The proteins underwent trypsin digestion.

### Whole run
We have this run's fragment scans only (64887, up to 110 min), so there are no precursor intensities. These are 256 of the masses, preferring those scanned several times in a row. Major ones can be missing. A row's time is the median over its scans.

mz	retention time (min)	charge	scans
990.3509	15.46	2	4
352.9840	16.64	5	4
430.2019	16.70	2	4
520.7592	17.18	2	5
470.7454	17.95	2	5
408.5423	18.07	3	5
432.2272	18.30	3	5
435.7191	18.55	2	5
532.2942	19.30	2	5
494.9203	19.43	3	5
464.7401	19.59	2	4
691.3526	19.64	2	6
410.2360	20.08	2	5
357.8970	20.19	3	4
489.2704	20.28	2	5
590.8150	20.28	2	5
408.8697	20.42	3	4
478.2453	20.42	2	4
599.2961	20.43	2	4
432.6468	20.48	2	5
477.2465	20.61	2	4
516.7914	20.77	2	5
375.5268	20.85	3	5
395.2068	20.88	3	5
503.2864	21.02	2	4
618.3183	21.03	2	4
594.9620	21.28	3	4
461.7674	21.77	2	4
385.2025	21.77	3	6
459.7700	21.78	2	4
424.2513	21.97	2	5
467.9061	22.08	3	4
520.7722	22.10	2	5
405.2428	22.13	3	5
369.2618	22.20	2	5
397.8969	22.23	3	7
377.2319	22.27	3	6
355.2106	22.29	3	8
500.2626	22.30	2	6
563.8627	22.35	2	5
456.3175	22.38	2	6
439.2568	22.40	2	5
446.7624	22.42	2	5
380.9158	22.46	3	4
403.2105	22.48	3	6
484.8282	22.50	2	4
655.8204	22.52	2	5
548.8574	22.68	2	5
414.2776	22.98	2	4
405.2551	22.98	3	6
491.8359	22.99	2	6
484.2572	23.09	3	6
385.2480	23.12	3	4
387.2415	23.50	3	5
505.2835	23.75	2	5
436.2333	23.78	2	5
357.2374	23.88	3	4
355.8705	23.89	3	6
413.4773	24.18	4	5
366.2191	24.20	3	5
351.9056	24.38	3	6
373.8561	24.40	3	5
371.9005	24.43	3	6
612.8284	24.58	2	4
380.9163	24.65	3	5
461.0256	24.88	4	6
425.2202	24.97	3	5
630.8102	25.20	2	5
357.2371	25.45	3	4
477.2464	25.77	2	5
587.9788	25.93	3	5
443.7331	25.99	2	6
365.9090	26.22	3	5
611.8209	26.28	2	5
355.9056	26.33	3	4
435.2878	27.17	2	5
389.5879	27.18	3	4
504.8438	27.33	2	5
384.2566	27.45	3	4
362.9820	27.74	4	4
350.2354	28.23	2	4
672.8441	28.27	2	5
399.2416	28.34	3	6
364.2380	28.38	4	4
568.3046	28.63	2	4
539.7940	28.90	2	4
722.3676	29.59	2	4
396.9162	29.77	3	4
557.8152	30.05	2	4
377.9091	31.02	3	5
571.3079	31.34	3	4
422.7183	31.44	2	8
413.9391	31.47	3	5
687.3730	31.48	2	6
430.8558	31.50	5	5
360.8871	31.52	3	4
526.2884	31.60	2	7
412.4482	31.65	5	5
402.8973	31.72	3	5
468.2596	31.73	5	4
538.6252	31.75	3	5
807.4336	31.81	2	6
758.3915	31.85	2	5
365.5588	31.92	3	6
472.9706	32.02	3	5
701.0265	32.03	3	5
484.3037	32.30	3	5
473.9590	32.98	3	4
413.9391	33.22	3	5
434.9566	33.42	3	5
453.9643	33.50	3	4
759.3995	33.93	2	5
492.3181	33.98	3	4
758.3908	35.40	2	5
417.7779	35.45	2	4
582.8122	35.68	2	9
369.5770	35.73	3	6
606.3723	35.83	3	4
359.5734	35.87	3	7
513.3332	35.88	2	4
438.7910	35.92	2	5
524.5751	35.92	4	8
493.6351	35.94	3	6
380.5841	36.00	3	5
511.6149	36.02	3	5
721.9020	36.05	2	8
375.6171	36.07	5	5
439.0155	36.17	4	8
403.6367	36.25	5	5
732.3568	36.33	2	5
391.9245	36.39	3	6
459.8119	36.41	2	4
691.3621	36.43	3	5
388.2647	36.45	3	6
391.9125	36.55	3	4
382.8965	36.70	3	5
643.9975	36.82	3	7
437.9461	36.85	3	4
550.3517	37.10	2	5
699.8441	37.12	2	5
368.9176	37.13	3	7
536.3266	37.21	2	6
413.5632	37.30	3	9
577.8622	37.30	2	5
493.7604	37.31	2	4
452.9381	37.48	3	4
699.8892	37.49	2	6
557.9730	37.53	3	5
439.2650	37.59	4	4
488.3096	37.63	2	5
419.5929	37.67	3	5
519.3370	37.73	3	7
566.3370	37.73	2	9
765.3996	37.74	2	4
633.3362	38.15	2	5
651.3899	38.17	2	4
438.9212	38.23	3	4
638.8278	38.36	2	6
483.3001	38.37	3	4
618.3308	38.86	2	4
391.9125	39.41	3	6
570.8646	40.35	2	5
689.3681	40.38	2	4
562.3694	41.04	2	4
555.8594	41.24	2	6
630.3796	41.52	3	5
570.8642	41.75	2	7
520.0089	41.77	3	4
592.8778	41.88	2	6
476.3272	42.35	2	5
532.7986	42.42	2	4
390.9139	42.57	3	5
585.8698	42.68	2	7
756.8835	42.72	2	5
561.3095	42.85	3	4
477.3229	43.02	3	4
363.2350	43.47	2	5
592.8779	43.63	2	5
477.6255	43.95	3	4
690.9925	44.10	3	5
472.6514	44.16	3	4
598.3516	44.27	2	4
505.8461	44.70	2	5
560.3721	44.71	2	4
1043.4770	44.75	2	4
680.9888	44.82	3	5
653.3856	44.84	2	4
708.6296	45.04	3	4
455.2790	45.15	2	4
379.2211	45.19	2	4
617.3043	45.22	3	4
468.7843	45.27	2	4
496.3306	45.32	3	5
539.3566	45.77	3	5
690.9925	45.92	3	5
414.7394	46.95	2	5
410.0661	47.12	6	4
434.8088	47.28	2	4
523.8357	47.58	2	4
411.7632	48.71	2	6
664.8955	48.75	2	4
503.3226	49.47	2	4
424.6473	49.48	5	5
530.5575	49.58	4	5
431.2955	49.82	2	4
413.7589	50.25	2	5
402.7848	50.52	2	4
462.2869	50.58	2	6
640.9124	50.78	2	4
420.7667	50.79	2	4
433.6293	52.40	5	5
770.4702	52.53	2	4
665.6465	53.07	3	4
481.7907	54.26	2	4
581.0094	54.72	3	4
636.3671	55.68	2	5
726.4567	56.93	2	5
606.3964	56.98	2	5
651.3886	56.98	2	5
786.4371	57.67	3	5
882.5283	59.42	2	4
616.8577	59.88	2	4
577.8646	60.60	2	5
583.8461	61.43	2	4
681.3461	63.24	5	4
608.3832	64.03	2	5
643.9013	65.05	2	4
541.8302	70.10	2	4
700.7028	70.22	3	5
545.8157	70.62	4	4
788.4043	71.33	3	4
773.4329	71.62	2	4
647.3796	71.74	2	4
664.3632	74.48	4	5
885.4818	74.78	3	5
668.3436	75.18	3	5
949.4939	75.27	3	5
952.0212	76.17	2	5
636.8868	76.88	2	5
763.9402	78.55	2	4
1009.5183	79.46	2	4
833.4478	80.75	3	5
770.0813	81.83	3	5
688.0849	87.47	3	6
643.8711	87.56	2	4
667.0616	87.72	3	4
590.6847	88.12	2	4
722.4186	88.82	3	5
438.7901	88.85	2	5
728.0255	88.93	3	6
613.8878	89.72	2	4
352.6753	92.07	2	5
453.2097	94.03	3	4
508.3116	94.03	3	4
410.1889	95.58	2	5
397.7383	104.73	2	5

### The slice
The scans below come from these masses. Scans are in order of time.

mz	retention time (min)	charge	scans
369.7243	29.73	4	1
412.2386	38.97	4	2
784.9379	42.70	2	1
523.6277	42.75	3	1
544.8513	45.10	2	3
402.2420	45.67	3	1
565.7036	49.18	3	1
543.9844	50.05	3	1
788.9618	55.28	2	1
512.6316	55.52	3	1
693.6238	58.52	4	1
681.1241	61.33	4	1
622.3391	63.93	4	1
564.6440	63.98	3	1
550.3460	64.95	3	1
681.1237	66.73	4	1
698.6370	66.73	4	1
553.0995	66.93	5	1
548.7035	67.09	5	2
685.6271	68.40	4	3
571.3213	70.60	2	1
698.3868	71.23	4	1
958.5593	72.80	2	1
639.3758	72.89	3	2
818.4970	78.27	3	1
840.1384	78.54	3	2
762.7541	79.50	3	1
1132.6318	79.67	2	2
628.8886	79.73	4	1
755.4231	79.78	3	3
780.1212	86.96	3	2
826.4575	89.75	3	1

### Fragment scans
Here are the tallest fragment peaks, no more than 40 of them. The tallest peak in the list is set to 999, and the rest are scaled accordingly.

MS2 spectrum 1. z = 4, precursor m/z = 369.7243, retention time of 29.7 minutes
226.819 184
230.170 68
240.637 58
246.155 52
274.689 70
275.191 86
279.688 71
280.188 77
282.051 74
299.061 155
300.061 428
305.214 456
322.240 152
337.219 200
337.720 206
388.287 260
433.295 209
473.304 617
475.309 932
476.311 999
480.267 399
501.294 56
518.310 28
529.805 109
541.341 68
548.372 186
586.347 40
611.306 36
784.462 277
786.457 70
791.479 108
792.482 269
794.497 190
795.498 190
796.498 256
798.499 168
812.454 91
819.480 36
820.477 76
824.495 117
Annotated peaks:
mz,ion
240.64,y4++
246.16,y2
305.21,cleaved tag
480.27,y4
611.31,y5
Suggested sequence: [+304.2071]-QK[+304.2071]MPHAR
Confidence: 0.55

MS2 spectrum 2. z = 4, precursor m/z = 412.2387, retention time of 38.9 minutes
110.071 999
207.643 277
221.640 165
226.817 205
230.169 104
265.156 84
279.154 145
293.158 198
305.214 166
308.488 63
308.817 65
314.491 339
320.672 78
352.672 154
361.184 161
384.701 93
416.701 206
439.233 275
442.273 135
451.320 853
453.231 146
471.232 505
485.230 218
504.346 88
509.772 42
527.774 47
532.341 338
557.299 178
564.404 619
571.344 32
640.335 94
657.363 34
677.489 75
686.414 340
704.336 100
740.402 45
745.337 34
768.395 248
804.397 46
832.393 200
Annotated peaks:
mz,ion
110.07,immonium H
221.64,b1++
279.15,b2++
305.21,cleaved tag
352.67,b3++
416.70,b4++
442.27,b1
451.32,y1
485.23,b5++
557.30,b2
564.40,y2
640.34,b3-CH4SO
677.49,y3
704.34,b3
768.40,b4-CH4SO
804.40,a4
832.39,b4
Suggested sequence: [+304.2071]-HDM[+15.9949]QHLLK[+304.2071]
Confidence: 0.99

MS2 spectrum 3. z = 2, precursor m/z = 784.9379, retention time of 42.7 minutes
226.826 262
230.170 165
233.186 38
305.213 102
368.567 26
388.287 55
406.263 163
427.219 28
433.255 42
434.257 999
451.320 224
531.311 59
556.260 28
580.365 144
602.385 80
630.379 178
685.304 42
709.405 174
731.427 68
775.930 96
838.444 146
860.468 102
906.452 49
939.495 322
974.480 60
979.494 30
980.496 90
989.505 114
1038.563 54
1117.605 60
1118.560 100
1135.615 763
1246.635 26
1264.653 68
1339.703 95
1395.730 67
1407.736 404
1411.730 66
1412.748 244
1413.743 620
Annotated peaks:
mz,ion
305.21,cleaved tag
406.26,a1
427.22,internal-PVTE
434.26,b1
451.32,y1
531.31,b2
556.26,internal-PVTEE
580.37,y2
602.39,a3
630.38,b3
685.30,internal-PVTEEE
709.41,y3
731.43,b4
775.93,precursor-H2O++
838.44,y4
860.47,b5
939.50,y5
989.51,b6
1038.56,y6
1117.61,y7-H2O
1118.56,b7
1135.62,y7
Suggested sequence: [+304.2071]-EPVTEEEK[+304.2071]
Confidence: 0.99

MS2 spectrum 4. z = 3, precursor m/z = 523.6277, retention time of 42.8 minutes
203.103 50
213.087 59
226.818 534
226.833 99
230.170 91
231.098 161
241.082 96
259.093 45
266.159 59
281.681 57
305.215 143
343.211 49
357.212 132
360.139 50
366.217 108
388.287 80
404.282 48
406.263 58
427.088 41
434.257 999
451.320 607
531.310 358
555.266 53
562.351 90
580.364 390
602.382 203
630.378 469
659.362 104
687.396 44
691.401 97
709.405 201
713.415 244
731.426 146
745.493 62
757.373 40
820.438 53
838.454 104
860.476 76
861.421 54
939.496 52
The same neutral mass as scan 3, in a different charge state and at about the same time. Shared peaks include that scan's b3, b4, b5, y1, y2, y3, y4 and y5.
Annotated peaks:
mz,ion
203.10,internal-TE-CO
213.09,internal-TE-H2O
231.10,internal-TE
241.08,internal-EE-H2O
259.09,internal-EE
281.68,y2-H2O++
305.22,cleaved tag
360.14,internal-TEE
406.26,a1
434.26,b1
451.32,y1
531.31,b2
562.35,y2-H2O
580.36,y2
602.38,a3
630.38,b3
691.40,y3-H2O
709.41,y3
713.42,b4-H2O
731.43,b4
820.44,y4-H2O
838.45,y4
860.48,b5
939.50,y5
Suggested sequence: [+304.2071]-EPVTEEEK[+304.2071]
Confidence: 0.99

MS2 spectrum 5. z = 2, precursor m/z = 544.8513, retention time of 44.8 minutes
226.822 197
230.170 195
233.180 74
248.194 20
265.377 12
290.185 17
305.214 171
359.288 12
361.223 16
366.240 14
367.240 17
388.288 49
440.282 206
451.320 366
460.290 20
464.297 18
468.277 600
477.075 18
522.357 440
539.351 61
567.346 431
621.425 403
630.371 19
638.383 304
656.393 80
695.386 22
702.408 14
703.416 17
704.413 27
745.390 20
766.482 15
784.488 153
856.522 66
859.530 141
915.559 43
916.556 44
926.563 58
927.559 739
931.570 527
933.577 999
Annotated peaks: none
Suggested sequence: unidentified

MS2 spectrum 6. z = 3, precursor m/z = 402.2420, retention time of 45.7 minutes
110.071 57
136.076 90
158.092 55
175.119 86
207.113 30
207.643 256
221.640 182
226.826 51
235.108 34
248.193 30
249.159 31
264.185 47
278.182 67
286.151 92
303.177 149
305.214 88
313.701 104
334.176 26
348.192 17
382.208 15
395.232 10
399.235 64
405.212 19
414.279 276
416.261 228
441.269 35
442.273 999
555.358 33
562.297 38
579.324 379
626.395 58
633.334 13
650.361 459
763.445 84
Annotated peaks:
mz,ion
110.07,immonium H
136.08,immonium Y
158.09,y1-NH3
175.12,y1
207.11,internal-AY-CO
221.64,b1++
235.11,internal-AY
278.18,b2++
286.15,y3-NH3
303.18,y3
305.21,cleaved tag
313.70,b3++
334.18,internal-YLG
348.19,internal-IAY
395.23,b4++
399.24,y4-NH3
405.21,internal-AYLG
414.28,a1
416.26,y4
442.27,b1
555.36,b2
562.30,y5-NH3
579.32,y5
626.40,b3
633.33,y6-NH3
650.36,y6
763.45,y7
Suggested sequence: [+304.2071]-HIAYLGAR
Confidence: 0.99

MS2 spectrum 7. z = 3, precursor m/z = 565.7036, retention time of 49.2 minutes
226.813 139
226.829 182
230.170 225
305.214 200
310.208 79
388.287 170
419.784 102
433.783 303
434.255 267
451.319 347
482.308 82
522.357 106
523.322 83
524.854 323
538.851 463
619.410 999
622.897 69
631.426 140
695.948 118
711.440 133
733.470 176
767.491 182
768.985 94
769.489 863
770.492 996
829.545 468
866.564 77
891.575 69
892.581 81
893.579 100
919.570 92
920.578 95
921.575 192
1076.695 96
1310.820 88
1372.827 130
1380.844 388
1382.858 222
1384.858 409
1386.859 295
Annotated peaks:
mz,ion
305.21,cleaved tag
310.21,y3++
433.78,b2++
434.26,b1
451.32,y1
482.31,b3++
522.36,y2
538.85,b4++
619.41,y3
622.90,b6++
631.43,y6++
829.55,y5
866.56,b2
1076.70,b4
Suggested sequence: [+304.2071]-EK[+304.2071]PLPAK[+304.2071]
Confidence: 0.99

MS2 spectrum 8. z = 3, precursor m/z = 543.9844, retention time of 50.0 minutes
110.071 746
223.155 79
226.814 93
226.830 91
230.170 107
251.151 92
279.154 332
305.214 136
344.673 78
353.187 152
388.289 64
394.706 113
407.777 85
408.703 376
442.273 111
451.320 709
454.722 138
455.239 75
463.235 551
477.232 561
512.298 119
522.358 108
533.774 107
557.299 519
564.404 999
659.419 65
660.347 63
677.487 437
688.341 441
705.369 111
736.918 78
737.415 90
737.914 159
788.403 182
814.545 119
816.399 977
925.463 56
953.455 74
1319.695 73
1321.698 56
Compared with scan 2, this peptide measures about 15.99 Da lighter. Recurring here: that scan's b1, b2, b2++, y1, y2 and y3. Shifted by that mass, divided by the ion's charge: scan 2's b3 to 688.34, b3++ to 344.67, b4 to 816.40, b4++ to 408.70, b5++ to 477.23.
Annotated peaks:
mz,ion
110.07,immonium H
223.16,internal-HL-CO
251.15,internal-HL
279.15,b2++
305.21,cleaved tag
344.67,b3++
407.78,y4++
408.70,b4++
442.27,b1
451.32,y1
477.23,b5++
533.77,b6++
557.30,b2
564.40,y2
660.35,a3
677.49,y3
688.34,b3
788.40,a4
814.55,y4
816.40,b4
925.46,a5
953.46,b5
Suggested sequence: [+304.2071]-HDMQHLLK[+304.2071]
Confidence: 0.99

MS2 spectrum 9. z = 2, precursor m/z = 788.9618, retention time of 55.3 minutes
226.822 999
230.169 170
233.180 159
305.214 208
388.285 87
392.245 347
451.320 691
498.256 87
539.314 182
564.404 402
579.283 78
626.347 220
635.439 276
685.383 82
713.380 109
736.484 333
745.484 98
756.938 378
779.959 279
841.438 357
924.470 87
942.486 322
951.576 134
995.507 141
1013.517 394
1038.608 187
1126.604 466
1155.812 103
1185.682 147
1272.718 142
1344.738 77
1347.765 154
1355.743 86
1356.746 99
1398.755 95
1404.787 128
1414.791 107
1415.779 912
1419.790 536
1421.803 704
Annotated peaks:
mz,ion
305.21,cleaved tag
392.25,b1
451.32,y1
539.31,b2
564.40,y2
626.35,b3
635.44,y3
685.38,a4
713.38,b4
736.48,y4
779.96,precursor-H2O++
841.44,b5
924.47,b6-H2O
942.49,b6
951.58,y6
995.51,b7-H2O
1013.52,b7
1038.61,y7
1126.60,b8
1185.68,y8
Suggested sequence: [+304.2071]-SFSSQTALK[+304.2071]
Confidence: 0.99

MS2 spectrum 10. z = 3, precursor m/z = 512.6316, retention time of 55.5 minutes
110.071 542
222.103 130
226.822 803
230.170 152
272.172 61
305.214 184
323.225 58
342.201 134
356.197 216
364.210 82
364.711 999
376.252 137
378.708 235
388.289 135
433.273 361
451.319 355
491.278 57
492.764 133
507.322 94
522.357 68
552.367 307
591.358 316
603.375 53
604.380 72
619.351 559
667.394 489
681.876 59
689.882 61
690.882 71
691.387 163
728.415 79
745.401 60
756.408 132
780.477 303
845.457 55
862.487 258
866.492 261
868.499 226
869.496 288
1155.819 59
Annotated peaks:
mz,ion
110.07,immonium H
305.21,cleaved tag
376.25,b1
378.71,b4++
433.27,b2
451.32,y1
492.76,b6++
552.37,y2
591.36,a3
619.35,b3
667.39,y3
728.42,a4
756.41,b4
780.48,y4
869.50,b5
Suggested sequence: [+304.2071]-AGWHLDTK[+304.2071]
Confidence: 0.99

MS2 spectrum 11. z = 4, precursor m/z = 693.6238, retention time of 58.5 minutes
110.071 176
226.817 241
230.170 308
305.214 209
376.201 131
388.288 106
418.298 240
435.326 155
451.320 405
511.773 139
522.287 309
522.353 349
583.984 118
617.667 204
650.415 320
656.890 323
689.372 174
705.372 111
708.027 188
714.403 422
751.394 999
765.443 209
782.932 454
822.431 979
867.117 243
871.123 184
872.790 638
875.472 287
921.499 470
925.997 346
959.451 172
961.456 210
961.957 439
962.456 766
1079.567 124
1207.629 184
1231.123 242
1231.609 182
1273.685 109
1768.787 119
Annotated peaks:
mz,ion
110.07,immonium H
305.21,cleaved tag
418.30,b1
451.32,y1
522.29,y8+++
522.35,y2
583.98,y10+++
617.67,y11+++
650.42,y3
656.89,y6++
689.37,precursor-NH3++++
708.03,b13+++
714.40,y7++
751.39,b3
765.44,y4
782.93,y8++
822.43,b4
875.47,y10++
921.50,b5
926.00,y11++
1079.57,b7
1207.63,b8
Suggested sequence: [+304.2071]-LW[+31.9898]DAVTGQHDK[+304.2071]DDQAK[+304.2071]
Confidence: 0.90

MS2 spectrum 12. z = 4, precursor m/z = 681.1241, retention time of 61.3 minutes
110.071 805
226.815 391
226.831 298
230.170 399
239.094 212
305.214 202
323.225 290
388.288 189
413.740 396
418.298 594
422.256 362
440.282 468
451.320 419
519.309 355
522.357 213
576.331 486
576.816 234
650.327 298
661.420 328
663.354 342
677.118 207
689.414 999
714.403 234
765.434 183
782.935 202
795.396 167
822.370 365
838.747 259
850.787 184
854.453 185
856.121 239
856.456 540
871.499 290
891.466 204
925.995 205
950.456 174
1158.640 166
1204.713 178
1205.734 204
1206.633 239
Annotated peaks:
mz,ion
110.07,immonium H
305.21,cleaved tag
418.30,b1
451.32,y1
522.36,y2
714.40,y7++
782.94,y8++
871.50,b5
926.00,y11++
Suggested sequence: [+304.2071]-LWD[-18.0106]AVTGQHDK[+304.2071]DDQAK[+304.2071]
Confidence: 0.35

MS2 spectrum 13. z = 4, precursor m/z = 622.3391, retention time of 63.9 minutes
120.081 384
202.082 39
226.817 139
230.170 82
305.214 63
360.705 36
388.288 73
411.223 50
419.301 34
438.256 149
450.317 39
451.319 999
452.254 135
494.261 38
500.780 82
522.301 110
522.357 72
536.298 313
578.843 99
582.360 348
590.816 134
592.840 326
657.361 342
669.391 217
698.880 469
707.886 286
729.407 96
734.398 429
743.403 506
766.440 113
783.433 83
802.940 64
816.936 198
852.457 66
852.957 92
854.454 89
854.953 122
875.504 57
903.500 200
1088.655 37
Annotated peaks:
mz,ion
120.08,immonium F
202.08,internal-NS
305.21,cleaved tag
411.22,internal-PAIE
451.32,y1
452.25,b5++
500.78,b6++
536.30,b7++
582.36,y2
592.84,b8++
657.36,b9++
669.39,y3
698.88,b10-H2O++
707.89,b10++
734.40,b11-H2O++
743.40,b11++
766.44,b4
783.43,y4
816.94,b12++
852.46,b13++
852.96,b13++ M+1
875.50,a5
903.50,b5
Suggested sequence: AFK[+304.2071]DHPAIETAFANSMK[+304.2071]
Confidence: 0.99

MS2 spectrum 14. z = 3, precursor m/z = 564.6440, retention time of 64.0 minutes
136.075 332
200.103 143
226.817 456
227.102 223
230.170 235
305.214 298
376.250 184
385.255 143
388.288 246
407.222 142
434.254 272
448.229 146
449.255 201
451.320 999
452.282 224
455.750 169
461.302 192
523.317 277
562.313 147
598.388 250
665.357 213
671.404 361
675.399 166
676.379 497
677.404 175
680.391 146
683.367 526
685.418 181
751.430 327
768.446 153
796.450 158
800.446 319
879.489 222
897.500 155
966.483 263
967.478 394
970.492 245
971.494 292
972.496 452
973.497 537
Annotated peaks:
mz,ion
136.08,immonium Y
305.21,cleaved tag
376.25,b1
385.26,y3
407.22,y6++
523.32,b2
676.38,y5
751.43,b4
879.49,b6
Suggested sequence: [+304.2071]-AFLDAGHYQPLR
Confidence: 0.99
Likely also present: [+304.2071]-FSGSIPEGYK[+304.2071] (3+, m/z 564.99): y1 451.32, y3 671.40, b4 683.37, b5 796.45, y4 800.45, y5 897.50

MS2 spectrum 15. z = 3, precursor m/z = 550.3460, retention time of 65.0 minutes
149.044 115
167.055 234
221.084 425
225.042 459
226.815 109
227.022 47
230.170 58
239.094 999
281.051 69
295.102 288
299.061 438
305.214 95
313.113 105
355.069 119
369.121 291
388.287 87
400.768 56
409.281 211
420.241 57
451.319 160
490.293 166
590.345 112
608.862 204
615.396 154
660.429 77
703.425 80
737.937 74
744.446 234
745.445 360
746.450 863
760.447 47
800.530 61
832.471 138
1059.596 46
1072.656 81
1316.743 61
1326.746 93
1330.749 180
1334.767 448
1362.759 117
Annotated peaks:
mz,ion
305.21,cleaved tag
400.77,y4-NH3++
409.28,y4++
420.24,b1
451.32,y1
590.35,b3
615.40,y8++
703.43,b4
800.53,y4-NH3
832.47,b5
Suggested sequence: [+304.2071]-DGLLEPLRK[+304.2071]
Confidence: 0.90

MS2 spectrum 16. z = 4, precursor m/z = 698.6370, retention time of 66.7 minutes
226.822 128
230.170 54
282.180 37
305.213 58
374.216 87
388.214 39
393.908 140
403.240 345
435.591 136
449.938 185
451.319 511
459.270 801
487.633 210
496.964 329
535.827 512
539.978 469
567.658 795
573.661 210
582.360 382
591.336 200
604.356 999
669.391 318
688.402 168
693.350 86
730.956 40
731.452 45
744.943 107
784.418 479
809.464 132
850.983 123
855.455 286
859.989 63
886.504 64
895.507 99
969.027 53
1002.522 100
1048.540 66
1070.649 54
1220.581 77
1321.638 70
Against scan 13, this peptide measures about 305.19 Da heavier. Recurring here: scan 13's y1, y2 and y3.
Annotated peaks:
mz,ion
282.18,internal-PAI
305.21,cleaved tag
403.24,b5+++
435.59,b6+++
451.32,y1
459.27,b7+++
496.96,b8+++
535.83,b4++
539.98,b9+++
573.66,b10+++
582.36,y2
604.36,b5++
669.39,y3
688.40,b7++
744.94,b8++
784.42,y4
809.46,b9++
850.98,b10-H2O++
855.46,y5
859.99,b10++
886.50,b11-H2O++
895.51,b11++
1002.52,y6
1070.65,b4
Suggested sequence: [+304.2071]-AFK[+304.2071]DHPAIETAFAN[+0.9840]SMK[+304.2071]
Confidence: 0.99

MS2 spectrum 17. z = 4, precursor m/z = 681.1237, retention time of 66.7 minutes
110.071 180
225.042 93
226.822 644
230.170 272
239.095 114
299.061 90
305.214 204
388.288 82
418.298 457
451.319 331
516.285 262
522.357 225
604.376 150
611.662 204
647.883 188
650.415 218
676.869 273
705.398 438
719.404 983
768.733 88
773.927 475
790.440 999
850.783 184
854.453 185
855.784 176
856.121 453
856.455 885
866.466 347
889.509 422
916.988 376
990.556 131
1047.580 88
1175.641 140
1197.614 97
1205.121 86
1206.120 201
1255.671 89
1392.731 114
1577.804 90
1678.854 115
Annotated peaks:
mz,ion
110.07,immonium H
305.21,cleaved tag
418.30,b1
451.32,y1
516.29,y8+++
522.36,y2
604.38,b2
611.66,y11+++
647.88,y6++
650.42,y3
676.87,precursor-NH3++++
705.40,y7++
719.40,b3
768.73,y15+++
773.93,y8++
790.44,b4
866.47,y10++
889.51,b5
916.99,y11++
990.56,b6
1047.58,b7
1175.64,b8
Suggested sequence: [+304.2071]-LWDAVTGQHDK[+304.2071]D[-18.0106]DQAK[+304.2071]
Confidence: 0.45
Next best: [+304.2071]-LWDAVTGQHDK[+304.2071]DD[-18.0106]QAK[+304.2071] (0.45)
Localization is not certain.

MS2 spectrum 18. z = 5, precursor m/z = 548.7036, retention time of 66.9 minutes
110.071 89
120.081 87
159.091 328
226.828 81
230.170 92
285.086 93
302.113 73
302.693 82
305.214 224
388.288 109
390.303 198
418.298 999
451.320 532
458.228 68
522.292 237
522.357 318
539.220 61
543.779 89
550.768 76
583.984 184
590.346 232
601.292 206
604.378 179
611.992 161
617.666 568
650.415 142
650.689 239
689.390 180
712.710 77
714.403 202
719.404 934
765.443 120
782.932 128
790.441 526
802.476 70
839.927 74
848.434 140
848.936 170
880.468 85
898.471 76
Against scan 11, the neutral mass is about 31.98 Da lighter. The peaks in common include scan 11's y2, y3, y4, y7++, y8++, y8+++, y10+++ and y11+++. Moved by the same mass: scan 11's b3 to 719.40, b4 to 790.44.
Annotated peaks:
mz,ion
110.07,immonium H
159.09,immonium W
302.11,internal-WD
305.21,cleaved tag
390.30,a1
418.30,b1
451.32,y1
522.29,y8+++
522.36,y2
583.98,y10+++
604.38,b2
617.67,y11+++
650.42,y3
650.69,y12+++
712.71,y14+++
714.40,y7++
719.40,b3
765.44,y4
782.93,y8++
790.44,b4
880.47,y5
Suggested sequence: [+304.2071]-LWDAVTGQHDK[+304.2071]DDQAK[+304.2071]
Confidence: 0.99

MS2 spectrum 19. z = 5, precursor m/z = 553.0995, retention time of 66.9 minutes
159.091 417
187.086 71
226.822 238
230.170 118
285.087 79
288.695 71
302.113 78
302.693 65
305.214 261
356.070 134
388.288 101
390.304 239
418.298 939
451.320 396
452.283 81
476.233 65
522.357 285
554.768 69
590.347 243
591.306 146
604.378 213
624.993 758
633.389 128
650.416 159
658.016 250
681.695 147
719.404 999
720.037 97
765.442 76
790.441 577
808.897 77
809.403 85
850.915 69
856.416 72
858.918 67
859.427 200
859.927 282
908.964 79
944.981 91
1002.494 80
Relative to scan 18, the neutral mass is about 21.98 Da heavier. Shared peaks include that scan's b1, b2, b3, b4, y1, y2, y3 and y4. Moved by the same mass, divided by the ion's charge: scan 18's y10+++ to 591.31, y11+++ to 624.99, y12+++ to 658.02, y14+++ to 720.04.
Annotated peaks:
mz,ion
159.09,immonium W
302.11,internal-WD
305.21,cleaved tag
390.30,a1
418.30,b1
451.32,y1
522.36,y2
591.31,y10+++
604.38,b2
624.99,y11+++
633.39,y3-NH3
650.42,y3
658.02,y12+++
681.70,y13+++
719.40,b3
720.04,y14+++
765.44,y4
790.44,b4
Suggested sequence: [+304.2071]-LWDAVTGQHDK[+304.2071]DDQAK[+304.2071] + a sodium ion in place of a proton (+21.982 Da) (site open)
Confidence: 0.90

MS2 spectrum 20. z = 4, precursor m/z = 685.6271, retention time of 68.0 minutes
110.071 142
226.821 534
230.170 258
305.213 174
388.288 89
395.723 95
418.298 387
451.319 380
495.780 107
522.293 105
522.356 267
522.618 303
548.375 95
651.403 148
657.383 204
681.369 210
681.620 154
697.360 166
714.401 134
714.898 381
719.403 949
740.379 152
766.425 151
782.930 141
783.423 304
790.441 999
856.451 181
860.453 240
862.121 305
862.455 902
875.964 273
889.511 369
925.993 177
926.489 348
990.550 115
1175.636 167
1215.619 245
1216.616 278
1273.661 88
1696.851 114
The same neutral mass as scan 18, at another charge. Recurring here: that scan's b1, b3, b4, y1, y2, y7++, y8++ and y8+++.
Annotated peaks:
mz,ion
110.07,immonium H
305.21,cleaved tag
418.30,b1
451.32,y1
522.29,y8+++
522.36,y2
681.37,precursor-NH3++++
681.62,precursor-NH3++++ M+1
697.36,b13+++
714.40,y7++
719.40,b3
782.93,y8++
790.44,b4
862.46,y5-H2O
889.51,b5
925.99,y11++
926.49,y11++ M+1
990.55,b6
1175.64,b8
Suggested sequence: [+304.2071]-LWDAVTGQHDK[+304.2071]DDQAK[+304.2071]
Confidence: 0.99

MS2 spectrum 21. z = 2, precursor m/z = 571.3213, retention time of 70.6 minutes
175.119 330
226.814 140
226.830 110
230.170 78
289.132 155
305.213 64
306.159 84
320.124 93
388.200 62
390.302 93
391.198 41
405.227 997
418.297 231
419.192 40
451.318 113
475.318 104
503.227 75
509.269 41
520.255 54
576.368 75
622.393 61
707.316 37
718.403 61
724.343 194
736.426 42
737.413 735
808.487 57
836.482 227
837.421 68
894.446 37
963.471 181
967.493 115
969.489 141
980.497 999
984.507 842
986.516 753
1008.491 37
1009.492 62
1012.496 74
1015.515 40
Annotated peaks:
mz,ion
175.12,y1
289.13,y2-NH3
305.21,cleaved tag
306.16,y2
320.12,internal-GFD
388.20,y3-NH3
390.30,a1
405.23,y3
418.30,b1
419.19,internal-GFDV
475.32,b2
503.23,y4-NH3
520.26,y4
622.39,b3
707.32,y6-NH3
724.34,y6
737.41,b4
808.49,a5
836.48,b5
Suggested sequence: [+304.2071]-IGFDVMR
Confidence: 0.99

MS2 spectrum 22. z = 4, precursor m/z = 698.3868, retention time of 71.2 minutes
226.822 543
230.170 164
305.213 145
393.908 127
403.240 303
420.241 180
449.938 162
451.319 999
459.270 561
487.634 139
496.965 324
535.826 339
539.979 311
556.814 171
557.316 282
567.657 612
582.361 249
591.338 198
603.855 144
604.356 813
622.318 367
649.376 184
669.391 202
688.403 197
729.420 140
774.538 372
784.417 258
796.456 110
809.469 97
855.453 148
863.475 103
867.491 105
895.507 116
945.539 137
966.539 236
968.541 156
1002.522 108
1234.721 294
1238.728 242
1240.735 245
Compared with scan 13, the neutral mass is about 304.19 Da heavier. The peaks in common include scan 13's y1, y2 and y3. Moved by the same mass, divided by the ion's charge: scan 13's b5++ to 604.36, b7++ to 688.40, b9++ to 809.47, b11++ to 895.51.
Annotated peaks:
mz,ion
305.21,cleaved tag
403.24,b5+++
451.32,y1
459.27,b7+++
496.97,b8+++
535.83,b4++
539.98,b9+++
582.36,y2
604.36,b5++
669.39,y3
688.40,b7++
809.47,b9++
895.51,b11++
Suggested sequence: [+304.2071]-AFK[+304.2071]DHPAIETAFANSMK[+304.2071]
Confidence: 0.90

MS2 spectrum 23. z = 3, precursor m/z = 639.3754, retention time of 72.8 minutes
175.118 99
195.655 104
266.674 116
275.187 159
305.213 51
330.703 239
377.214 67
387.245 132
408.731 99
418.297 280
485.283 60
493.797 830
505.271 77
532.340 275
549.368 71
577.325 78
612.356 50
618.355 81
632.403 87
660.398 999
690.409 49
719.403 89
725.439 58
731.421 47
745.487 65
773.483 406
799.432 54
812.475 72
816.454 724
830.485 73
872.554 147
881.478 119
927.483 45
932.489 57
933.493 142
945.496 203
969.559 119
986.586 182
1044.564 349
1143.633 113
Annotated peaks:
mz,ion
175.12,y1
305.21,cleaved tag
377.21,y3
408.73,y7++
418.30,b1
505.27,y4
532.34,b2
618.36,y5
632.40,a3
660.40,b3
719.40,y6
745.49,a4
773.48,b4
799.43,y7-NH3
816.45,y7
872.55,b5
927.48,y8-H2O
945.50,y8
1044.56,y9
1143.63,y10
Suggested sequence: [+304.2071]-INQLVVEPTLQTTR
Confidence: 0.99
Likely also present: [+304.2071]-GQSLQDPFLNALRR (3+, m/z 640.36): b3 577.33, b4 690.41, b6 933.49, y8 986.59

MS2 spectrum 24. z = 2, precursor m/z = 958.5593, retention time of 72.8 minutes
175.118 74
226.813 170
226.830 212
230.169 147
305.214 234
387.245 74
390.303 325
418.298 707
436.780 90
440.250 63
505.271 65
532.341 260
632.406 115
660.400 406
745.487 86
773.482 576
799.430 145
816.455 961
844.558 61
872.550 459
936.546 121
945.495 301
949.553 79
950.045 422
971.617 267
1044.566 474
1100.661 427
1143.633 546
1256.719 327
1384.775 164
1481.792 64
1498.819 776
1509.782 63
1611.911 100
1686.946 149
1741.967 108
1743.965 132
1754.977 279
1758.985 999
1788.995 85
The same neutral mass as scan 23, in a different charge state and at about the same time. Shared peaks include scan 23's b4, b5, y1, y4, y7, y8, y9 and y10.
Annotated peaks:
mz,ion
175.12,y1
305.21,cleaved tag
390.30,a1
418.30,b1
440.25,internal-PTLQ
505.27,y4
532.34,b2
632.41,a3
660.40,b3
745.49,a4
773.48,b4
799.43,y7-NH3
816.46,y7
844.56,a5
872.55,b5
945.50,y8
949.55,precursor-H2O++
950.05,precursor-NH3++
971.62,b6
1044.57,y9
1100.66,b7
1143.63,y10
1256.72,y11
1384.78,y12
1481.79,y13-NH3
1498.82,y13
Suggested sequence: [+304.2071]-INQLVVEPTLQTTR
Confidence: 0.99

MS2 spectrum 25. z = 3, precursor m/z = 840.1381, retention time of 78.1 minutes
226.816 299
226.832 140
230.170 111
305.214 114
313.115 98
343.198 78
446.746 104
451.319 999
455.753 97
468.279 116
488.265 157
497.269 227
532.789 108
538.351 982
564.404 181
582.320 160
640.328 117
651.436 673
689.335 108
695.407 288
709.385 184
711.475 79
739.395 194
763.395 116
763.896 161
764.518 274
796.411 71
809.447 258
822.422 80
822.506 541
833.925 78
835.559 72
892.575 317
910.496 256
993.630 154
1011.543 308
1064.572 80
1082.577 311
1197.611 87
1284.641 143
Annotated peaks:
mz,ion
305.21,cleaved tag
343.20,internal-QLT
451.32,y1
468.28,b1
538.35,y2
582.32,b2
651.44,y3
695.41,b3
764.52,y4
809.45,b4
835.56,y5
892.58,y6
910.50,b5
993.63,y7
1011.54,b6
1064.57,b7-H2O
1082.58,b7
1197.61,b8
1284.64,b9
Suggested sequence: [+304.2071]-YNLNTTAN[+0.9840]SQLTGALLSK[+304.2071]
Confidence: 0.98

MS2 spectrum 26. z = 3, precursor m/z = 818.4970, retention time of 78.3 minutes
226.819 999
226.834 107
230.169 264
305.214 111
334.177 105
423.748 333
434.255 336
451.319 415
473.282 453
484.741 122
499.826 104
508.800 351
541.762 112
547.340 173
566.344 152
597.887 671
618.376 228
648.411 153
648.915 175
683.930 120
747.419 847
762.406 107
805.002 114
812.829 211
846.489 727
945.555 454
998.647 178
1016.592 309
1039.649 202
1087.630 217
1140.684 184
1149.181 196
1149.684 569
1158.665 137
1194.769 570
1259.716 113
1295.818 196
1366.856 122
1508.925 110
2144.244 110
Annotated peaks:
mz,ion
305.21,cleaved tag
434.26,b1
451.32,y1
499.83,y3++
547.34,b2
566.34,y2
597.89,y5++
618.38,b3
648.41,y6++
648.92,y6++ M+1
683.93,y7++
747.42,b4
846.49,b5
945.56,b6
998.65,y3
1016.59,b7
1087.63,b8
1158.67,b9
1194.77,y5
1259.72,b10
1295.82,y6
1366.86,y7
1508.93,y9
Suggested sequence: [+304.2071]-ELAEVVAAATPVK[+304.2071]DK[+304.2071]
Confidence: 0.99

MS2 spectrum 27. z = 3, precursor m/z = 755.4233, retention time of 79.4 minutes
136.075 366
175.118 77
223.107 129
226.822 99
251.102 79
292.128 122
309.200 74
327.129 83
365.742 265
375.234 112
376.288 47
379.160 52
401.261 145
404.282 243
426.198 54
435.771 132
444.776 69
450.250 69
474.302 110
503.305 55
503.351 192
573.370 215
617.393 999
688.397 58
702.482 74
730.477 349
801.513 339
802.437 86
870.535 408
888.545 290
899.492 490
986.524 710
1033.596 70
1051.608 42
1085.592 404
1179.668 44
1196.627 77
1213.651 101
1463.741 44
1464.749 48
Annotated peaks:
mz,ion
136.08,immonium Y
175.12,y1
223.11,internal-SY-CO
251.10,internal-SY
292.13,internal-YQ
327.13,internal-PND
375.23,y3
376.29,a1
379.16,internal-SYQ
404.28,b1
426.20,internal-PNDV
450.25,y8++
474.30,y4
503.35,b2
573.37,y5
617.39,b3
688.40,y6
702.48,a4
730.48,b4
801.51,b5
802.44,y7
870.54,b6-H2O
888.55,b6
899.49,y8
986.52,y9
1033.60,b7-H2O
1051.61,b7
1085.59,y10
1179.67,b8
1196.63,y11-NH3
1213.65,y11
1463.74,y13
1464.75,y13 M+1
Suggested sequence: [+304.2071]-VVNIASYQVSPNDVVSIR
Confidence: 0.99

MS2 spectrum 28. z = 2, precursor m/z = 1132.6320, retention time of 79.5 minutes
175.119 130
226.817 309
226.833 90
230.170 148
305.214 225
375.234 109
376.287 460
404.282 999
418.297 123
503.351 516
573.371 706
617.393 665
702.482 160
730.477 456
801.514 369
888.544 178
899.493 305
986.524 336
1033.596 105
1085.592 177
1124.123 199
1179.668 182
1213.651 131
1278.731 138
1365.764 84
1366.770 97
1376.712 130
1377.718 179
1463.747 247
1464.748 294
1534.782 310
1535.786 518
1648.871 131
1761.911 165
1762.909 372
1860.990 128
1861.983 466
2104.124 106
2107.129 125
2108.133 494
The same neutral mass as scan 27, at another charge and at about the same time. Recurring here: that scan's y1, y3, y5, y8, y9, y10, y11 and y13.
Annotated peaks:
mz,ion
175.12,y1
305.21,cleaved tag
375.23,y3
376.29,a1
404.28,b1
503.35,b2
573.37,y5
617.39,b3
702.48,a4
730.48,b4
801.51,b5
888.54,b6
899.49,y8
986.52,y9
1033.60,b7-H2O
1085.59,y10
1124.12,precursor-NH3++
1179.67,b8
1213.65,y11
1278.73,b9
1365.76,b10
1366.77,b10 M+1
1376.71,y12
1377.72,y12 M+1
1463.75,y13
1464.75,y13 M+1
1534.78,y14
1535.79,y14 M+1
1761.91,y16
1860.99,y17
Suggested sequence: [+304.2071]-VVNIASYQVSPNDVVSIR
Confidence: 0.99

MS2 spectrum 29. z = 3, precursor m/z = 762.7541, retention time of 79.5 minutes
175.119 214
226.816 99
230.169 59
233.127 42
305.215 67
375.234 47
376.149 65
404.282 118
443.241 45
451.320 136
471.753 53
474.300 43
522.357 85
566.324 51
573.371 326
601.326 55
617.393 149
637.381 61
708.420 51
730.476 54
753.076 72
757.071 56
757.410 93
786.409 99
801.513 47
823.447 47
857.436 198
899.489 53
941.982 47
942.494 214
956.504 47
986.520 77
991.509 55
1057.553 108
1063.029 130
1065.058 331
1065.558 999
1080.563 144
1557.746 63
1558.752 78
Annotated peaks: none
Suggested sequence: unidentified

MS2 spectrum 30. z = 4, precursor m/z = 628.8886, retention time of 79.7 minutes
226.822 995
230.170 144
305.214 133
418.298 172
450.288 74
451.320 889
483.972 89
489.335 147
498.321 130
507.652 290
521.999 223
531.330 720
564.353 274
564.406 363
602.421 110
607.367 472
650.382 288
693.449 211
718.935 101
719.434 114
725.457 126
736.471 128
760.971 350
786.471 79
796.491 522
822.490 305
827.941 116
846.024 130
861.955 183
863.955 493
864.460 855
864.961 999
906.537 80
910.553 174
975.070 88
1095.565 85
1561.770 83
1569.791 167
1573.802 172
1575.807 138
Annotated peaks:
mz,ion
305.21,cleaved tag
450.29,b7+++
451.32,y1
483.97,b8+++
507.65,b9+++
531.33,b10+++
564.35,b11+++
564.41,y2
607.37,b12+++
650.38,b13+++
693.45,y3
725.46,b8++
760.97,b9++
796.49,b10++
822.49,y4
846.02,b11++
910.55,b12++
975.07,b13++
Suggested sequence: [+304.2071]-RGIDK[+304.2071]AVTAAVEELK[+304.2071]
Confidence: 0.99

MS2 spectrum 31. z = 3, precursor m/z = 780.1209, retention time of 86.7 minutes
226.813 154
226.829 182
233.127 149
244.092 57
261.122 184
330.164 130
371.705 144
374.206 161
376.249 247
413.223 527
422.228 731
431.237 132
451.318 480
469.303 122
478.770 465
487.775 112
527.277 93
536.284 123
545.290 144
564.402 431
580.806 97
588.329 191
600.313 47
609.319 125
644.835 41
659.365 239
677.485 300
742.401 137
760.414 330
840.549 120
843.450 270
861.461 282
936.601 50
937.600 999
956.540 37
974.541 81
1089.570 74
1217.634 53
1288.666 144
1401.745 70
Annotated peaks:
mz,ion
233.13,internal-PY-CO
244.09,internal-DAG
261.12,internal-PY
330.16,internal-TID
374.21,internal-IPY
376.25,b1
451.32,y1
469.30,y5++
564.40,y2
588.33,b3
659.37,b4
677.49,y3
742.40,b5-H2O
760.41,b5
840.55,y4
843.45,b6-H2O
861.46,b6
937.60,y5
956.54,b7-H2O
974.54,b7
1089.57,b8
1217.63,b10
1288.67,b11
1401.75,b12
Suggested sequence: [+304.2071]-APN[+0.9840]ATTIDAGAIPYLLK[+304.2071]
Confidence: 0.98

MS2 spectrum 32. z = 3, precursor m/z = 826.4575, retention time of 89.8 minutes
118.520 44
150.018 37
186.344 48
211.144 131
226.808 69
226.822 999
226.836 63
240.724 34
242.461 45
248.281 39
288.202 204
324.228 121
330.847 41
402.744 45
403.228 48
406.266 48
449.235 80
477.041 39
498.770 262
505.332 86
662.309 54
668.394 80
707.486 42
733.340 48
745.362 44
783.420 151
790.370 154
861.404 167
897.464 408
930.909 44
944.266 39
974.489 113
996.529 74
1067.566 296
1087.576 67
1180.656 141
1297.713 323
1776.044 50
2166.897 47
Annotated peaks:
mz,ion
211.14,internal-IP
288.20,y2
324.23,internal-IPL
403.23,y3
406.27,b1
505.33,b2
662.31,y6
668.39,b3
733.34,y7
783.42,b4
790.37,y8
861.40,y9
897.46,b5
974.49,y10
996.53,b6
1067.57,b7
1087.58,y11
1180.66,b8
1297.71,y13
Suggested sequence: [+304.2071]-TVYDNVAIPLIIAGASGDDIR
Confidence: 0.99

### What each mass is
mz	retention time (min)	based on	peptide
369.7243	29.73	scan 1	[+304.2071]-QK[+304.2071]MPHAR (uncertain)
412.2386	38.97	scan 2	[+304.2071]-HDM[+15.9949]QHLLK[+304.2071]
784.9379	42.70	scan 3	[+304.2071]-EPVTEEEK[+304.2071]
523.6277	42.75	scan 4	[+304.2071]-EPVTEEEK[+304.2071]
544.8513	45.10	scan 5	unlabelled
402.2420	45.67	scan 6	[+304.2071]-HIAYLGAR
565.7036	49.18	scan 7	[+304.2071]-EK[+304.2071]PLPAK[+304.2071]
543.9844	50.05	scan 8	[+304.2071]-HDMQHLLK[+304.2071]
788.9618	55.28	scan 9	[+304.2071]-SFSSQTALK[+304.2071]
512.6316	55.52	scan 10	[+304.2071]-AGWHLDTK[+304.2071]
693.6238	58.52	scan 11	[+304.2071]-LW[+31.9898]DAVTGQHDK[+304.2071]DDQAK[+304.2071]
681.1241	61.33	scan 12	[+304.2071]-LWD[-18.0106]AVTGQHDK[+304.2071]DDQAK[+304.2071] (only a guess)
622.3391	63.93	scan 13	AFK[+304.2071]DHPAIETAFANSMK[+304.2071]
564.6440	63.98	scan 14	[+304.2071]-AFLDAGHYQPLR
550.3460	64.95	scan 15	[+304.2071]-DGLLEPLRK[+304.2071]
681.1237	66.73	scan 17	[+304.2071]-LWDAVTGQHDK[+304.2071]D[-18.0106]DQAK[+304.2071] (site uncertain)
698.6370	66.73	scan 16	[+304.2071]-AFK[+304.2071]DHPAIETAFAN[+0.9840]SMK[+304.2071]
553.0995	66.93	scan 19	[+304.2071]-LWDAVTGQHDK[+304.2071]DDQAK[+304.2071] plus a sodium ion in place of a proton (+21.982 Da), site not determined
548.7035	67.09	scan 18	[+304.2071]-LWDAVTGQHDK[+304.2071]DDQAK[+304.2071]
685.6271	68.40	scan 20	[+304.2071]-LWDAVTGQHDK[+304.2071]DDQAK[+304.2071]
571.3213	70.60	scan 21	[+304.2071]-IGFDVMR
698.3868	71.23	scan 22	[+304.2071]-AFK[+304.2071]DHPAIETAFANSMK[+304.2071]
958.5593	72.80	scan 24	[+304.2071]-INQLVVEPTLQTTR
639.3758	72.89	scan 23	[+304.2071]-INQLVVEPTLQTTR
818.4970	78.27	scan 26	[+304.2071]-ELAEVVAAATPVK[+304.2071]DK[+304.2071]
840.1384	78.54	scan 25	[+304.2071]-YNLNTTAN[+0.9840]SQLTGALLSK[+304.2071]
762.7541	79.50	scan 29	unlabelled
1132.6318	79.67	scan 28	[+304.2071]-VVNIASYQVSPNDVVSIR
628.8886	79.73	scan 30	[+304.2071]-RGIDK[+304.2071]AVTAAVEELK[+304.2071]
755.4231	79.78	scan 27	[+304.2071]-VVNIASYQVSPNDVVSIR
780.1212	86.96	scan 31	[+304.2071]-APN[+0.9840]ATTIDAGAIPYLLK[+304.2071]
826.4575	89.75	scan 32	[+304.2071]-TVYDNVAIPLIIAGASGDDIR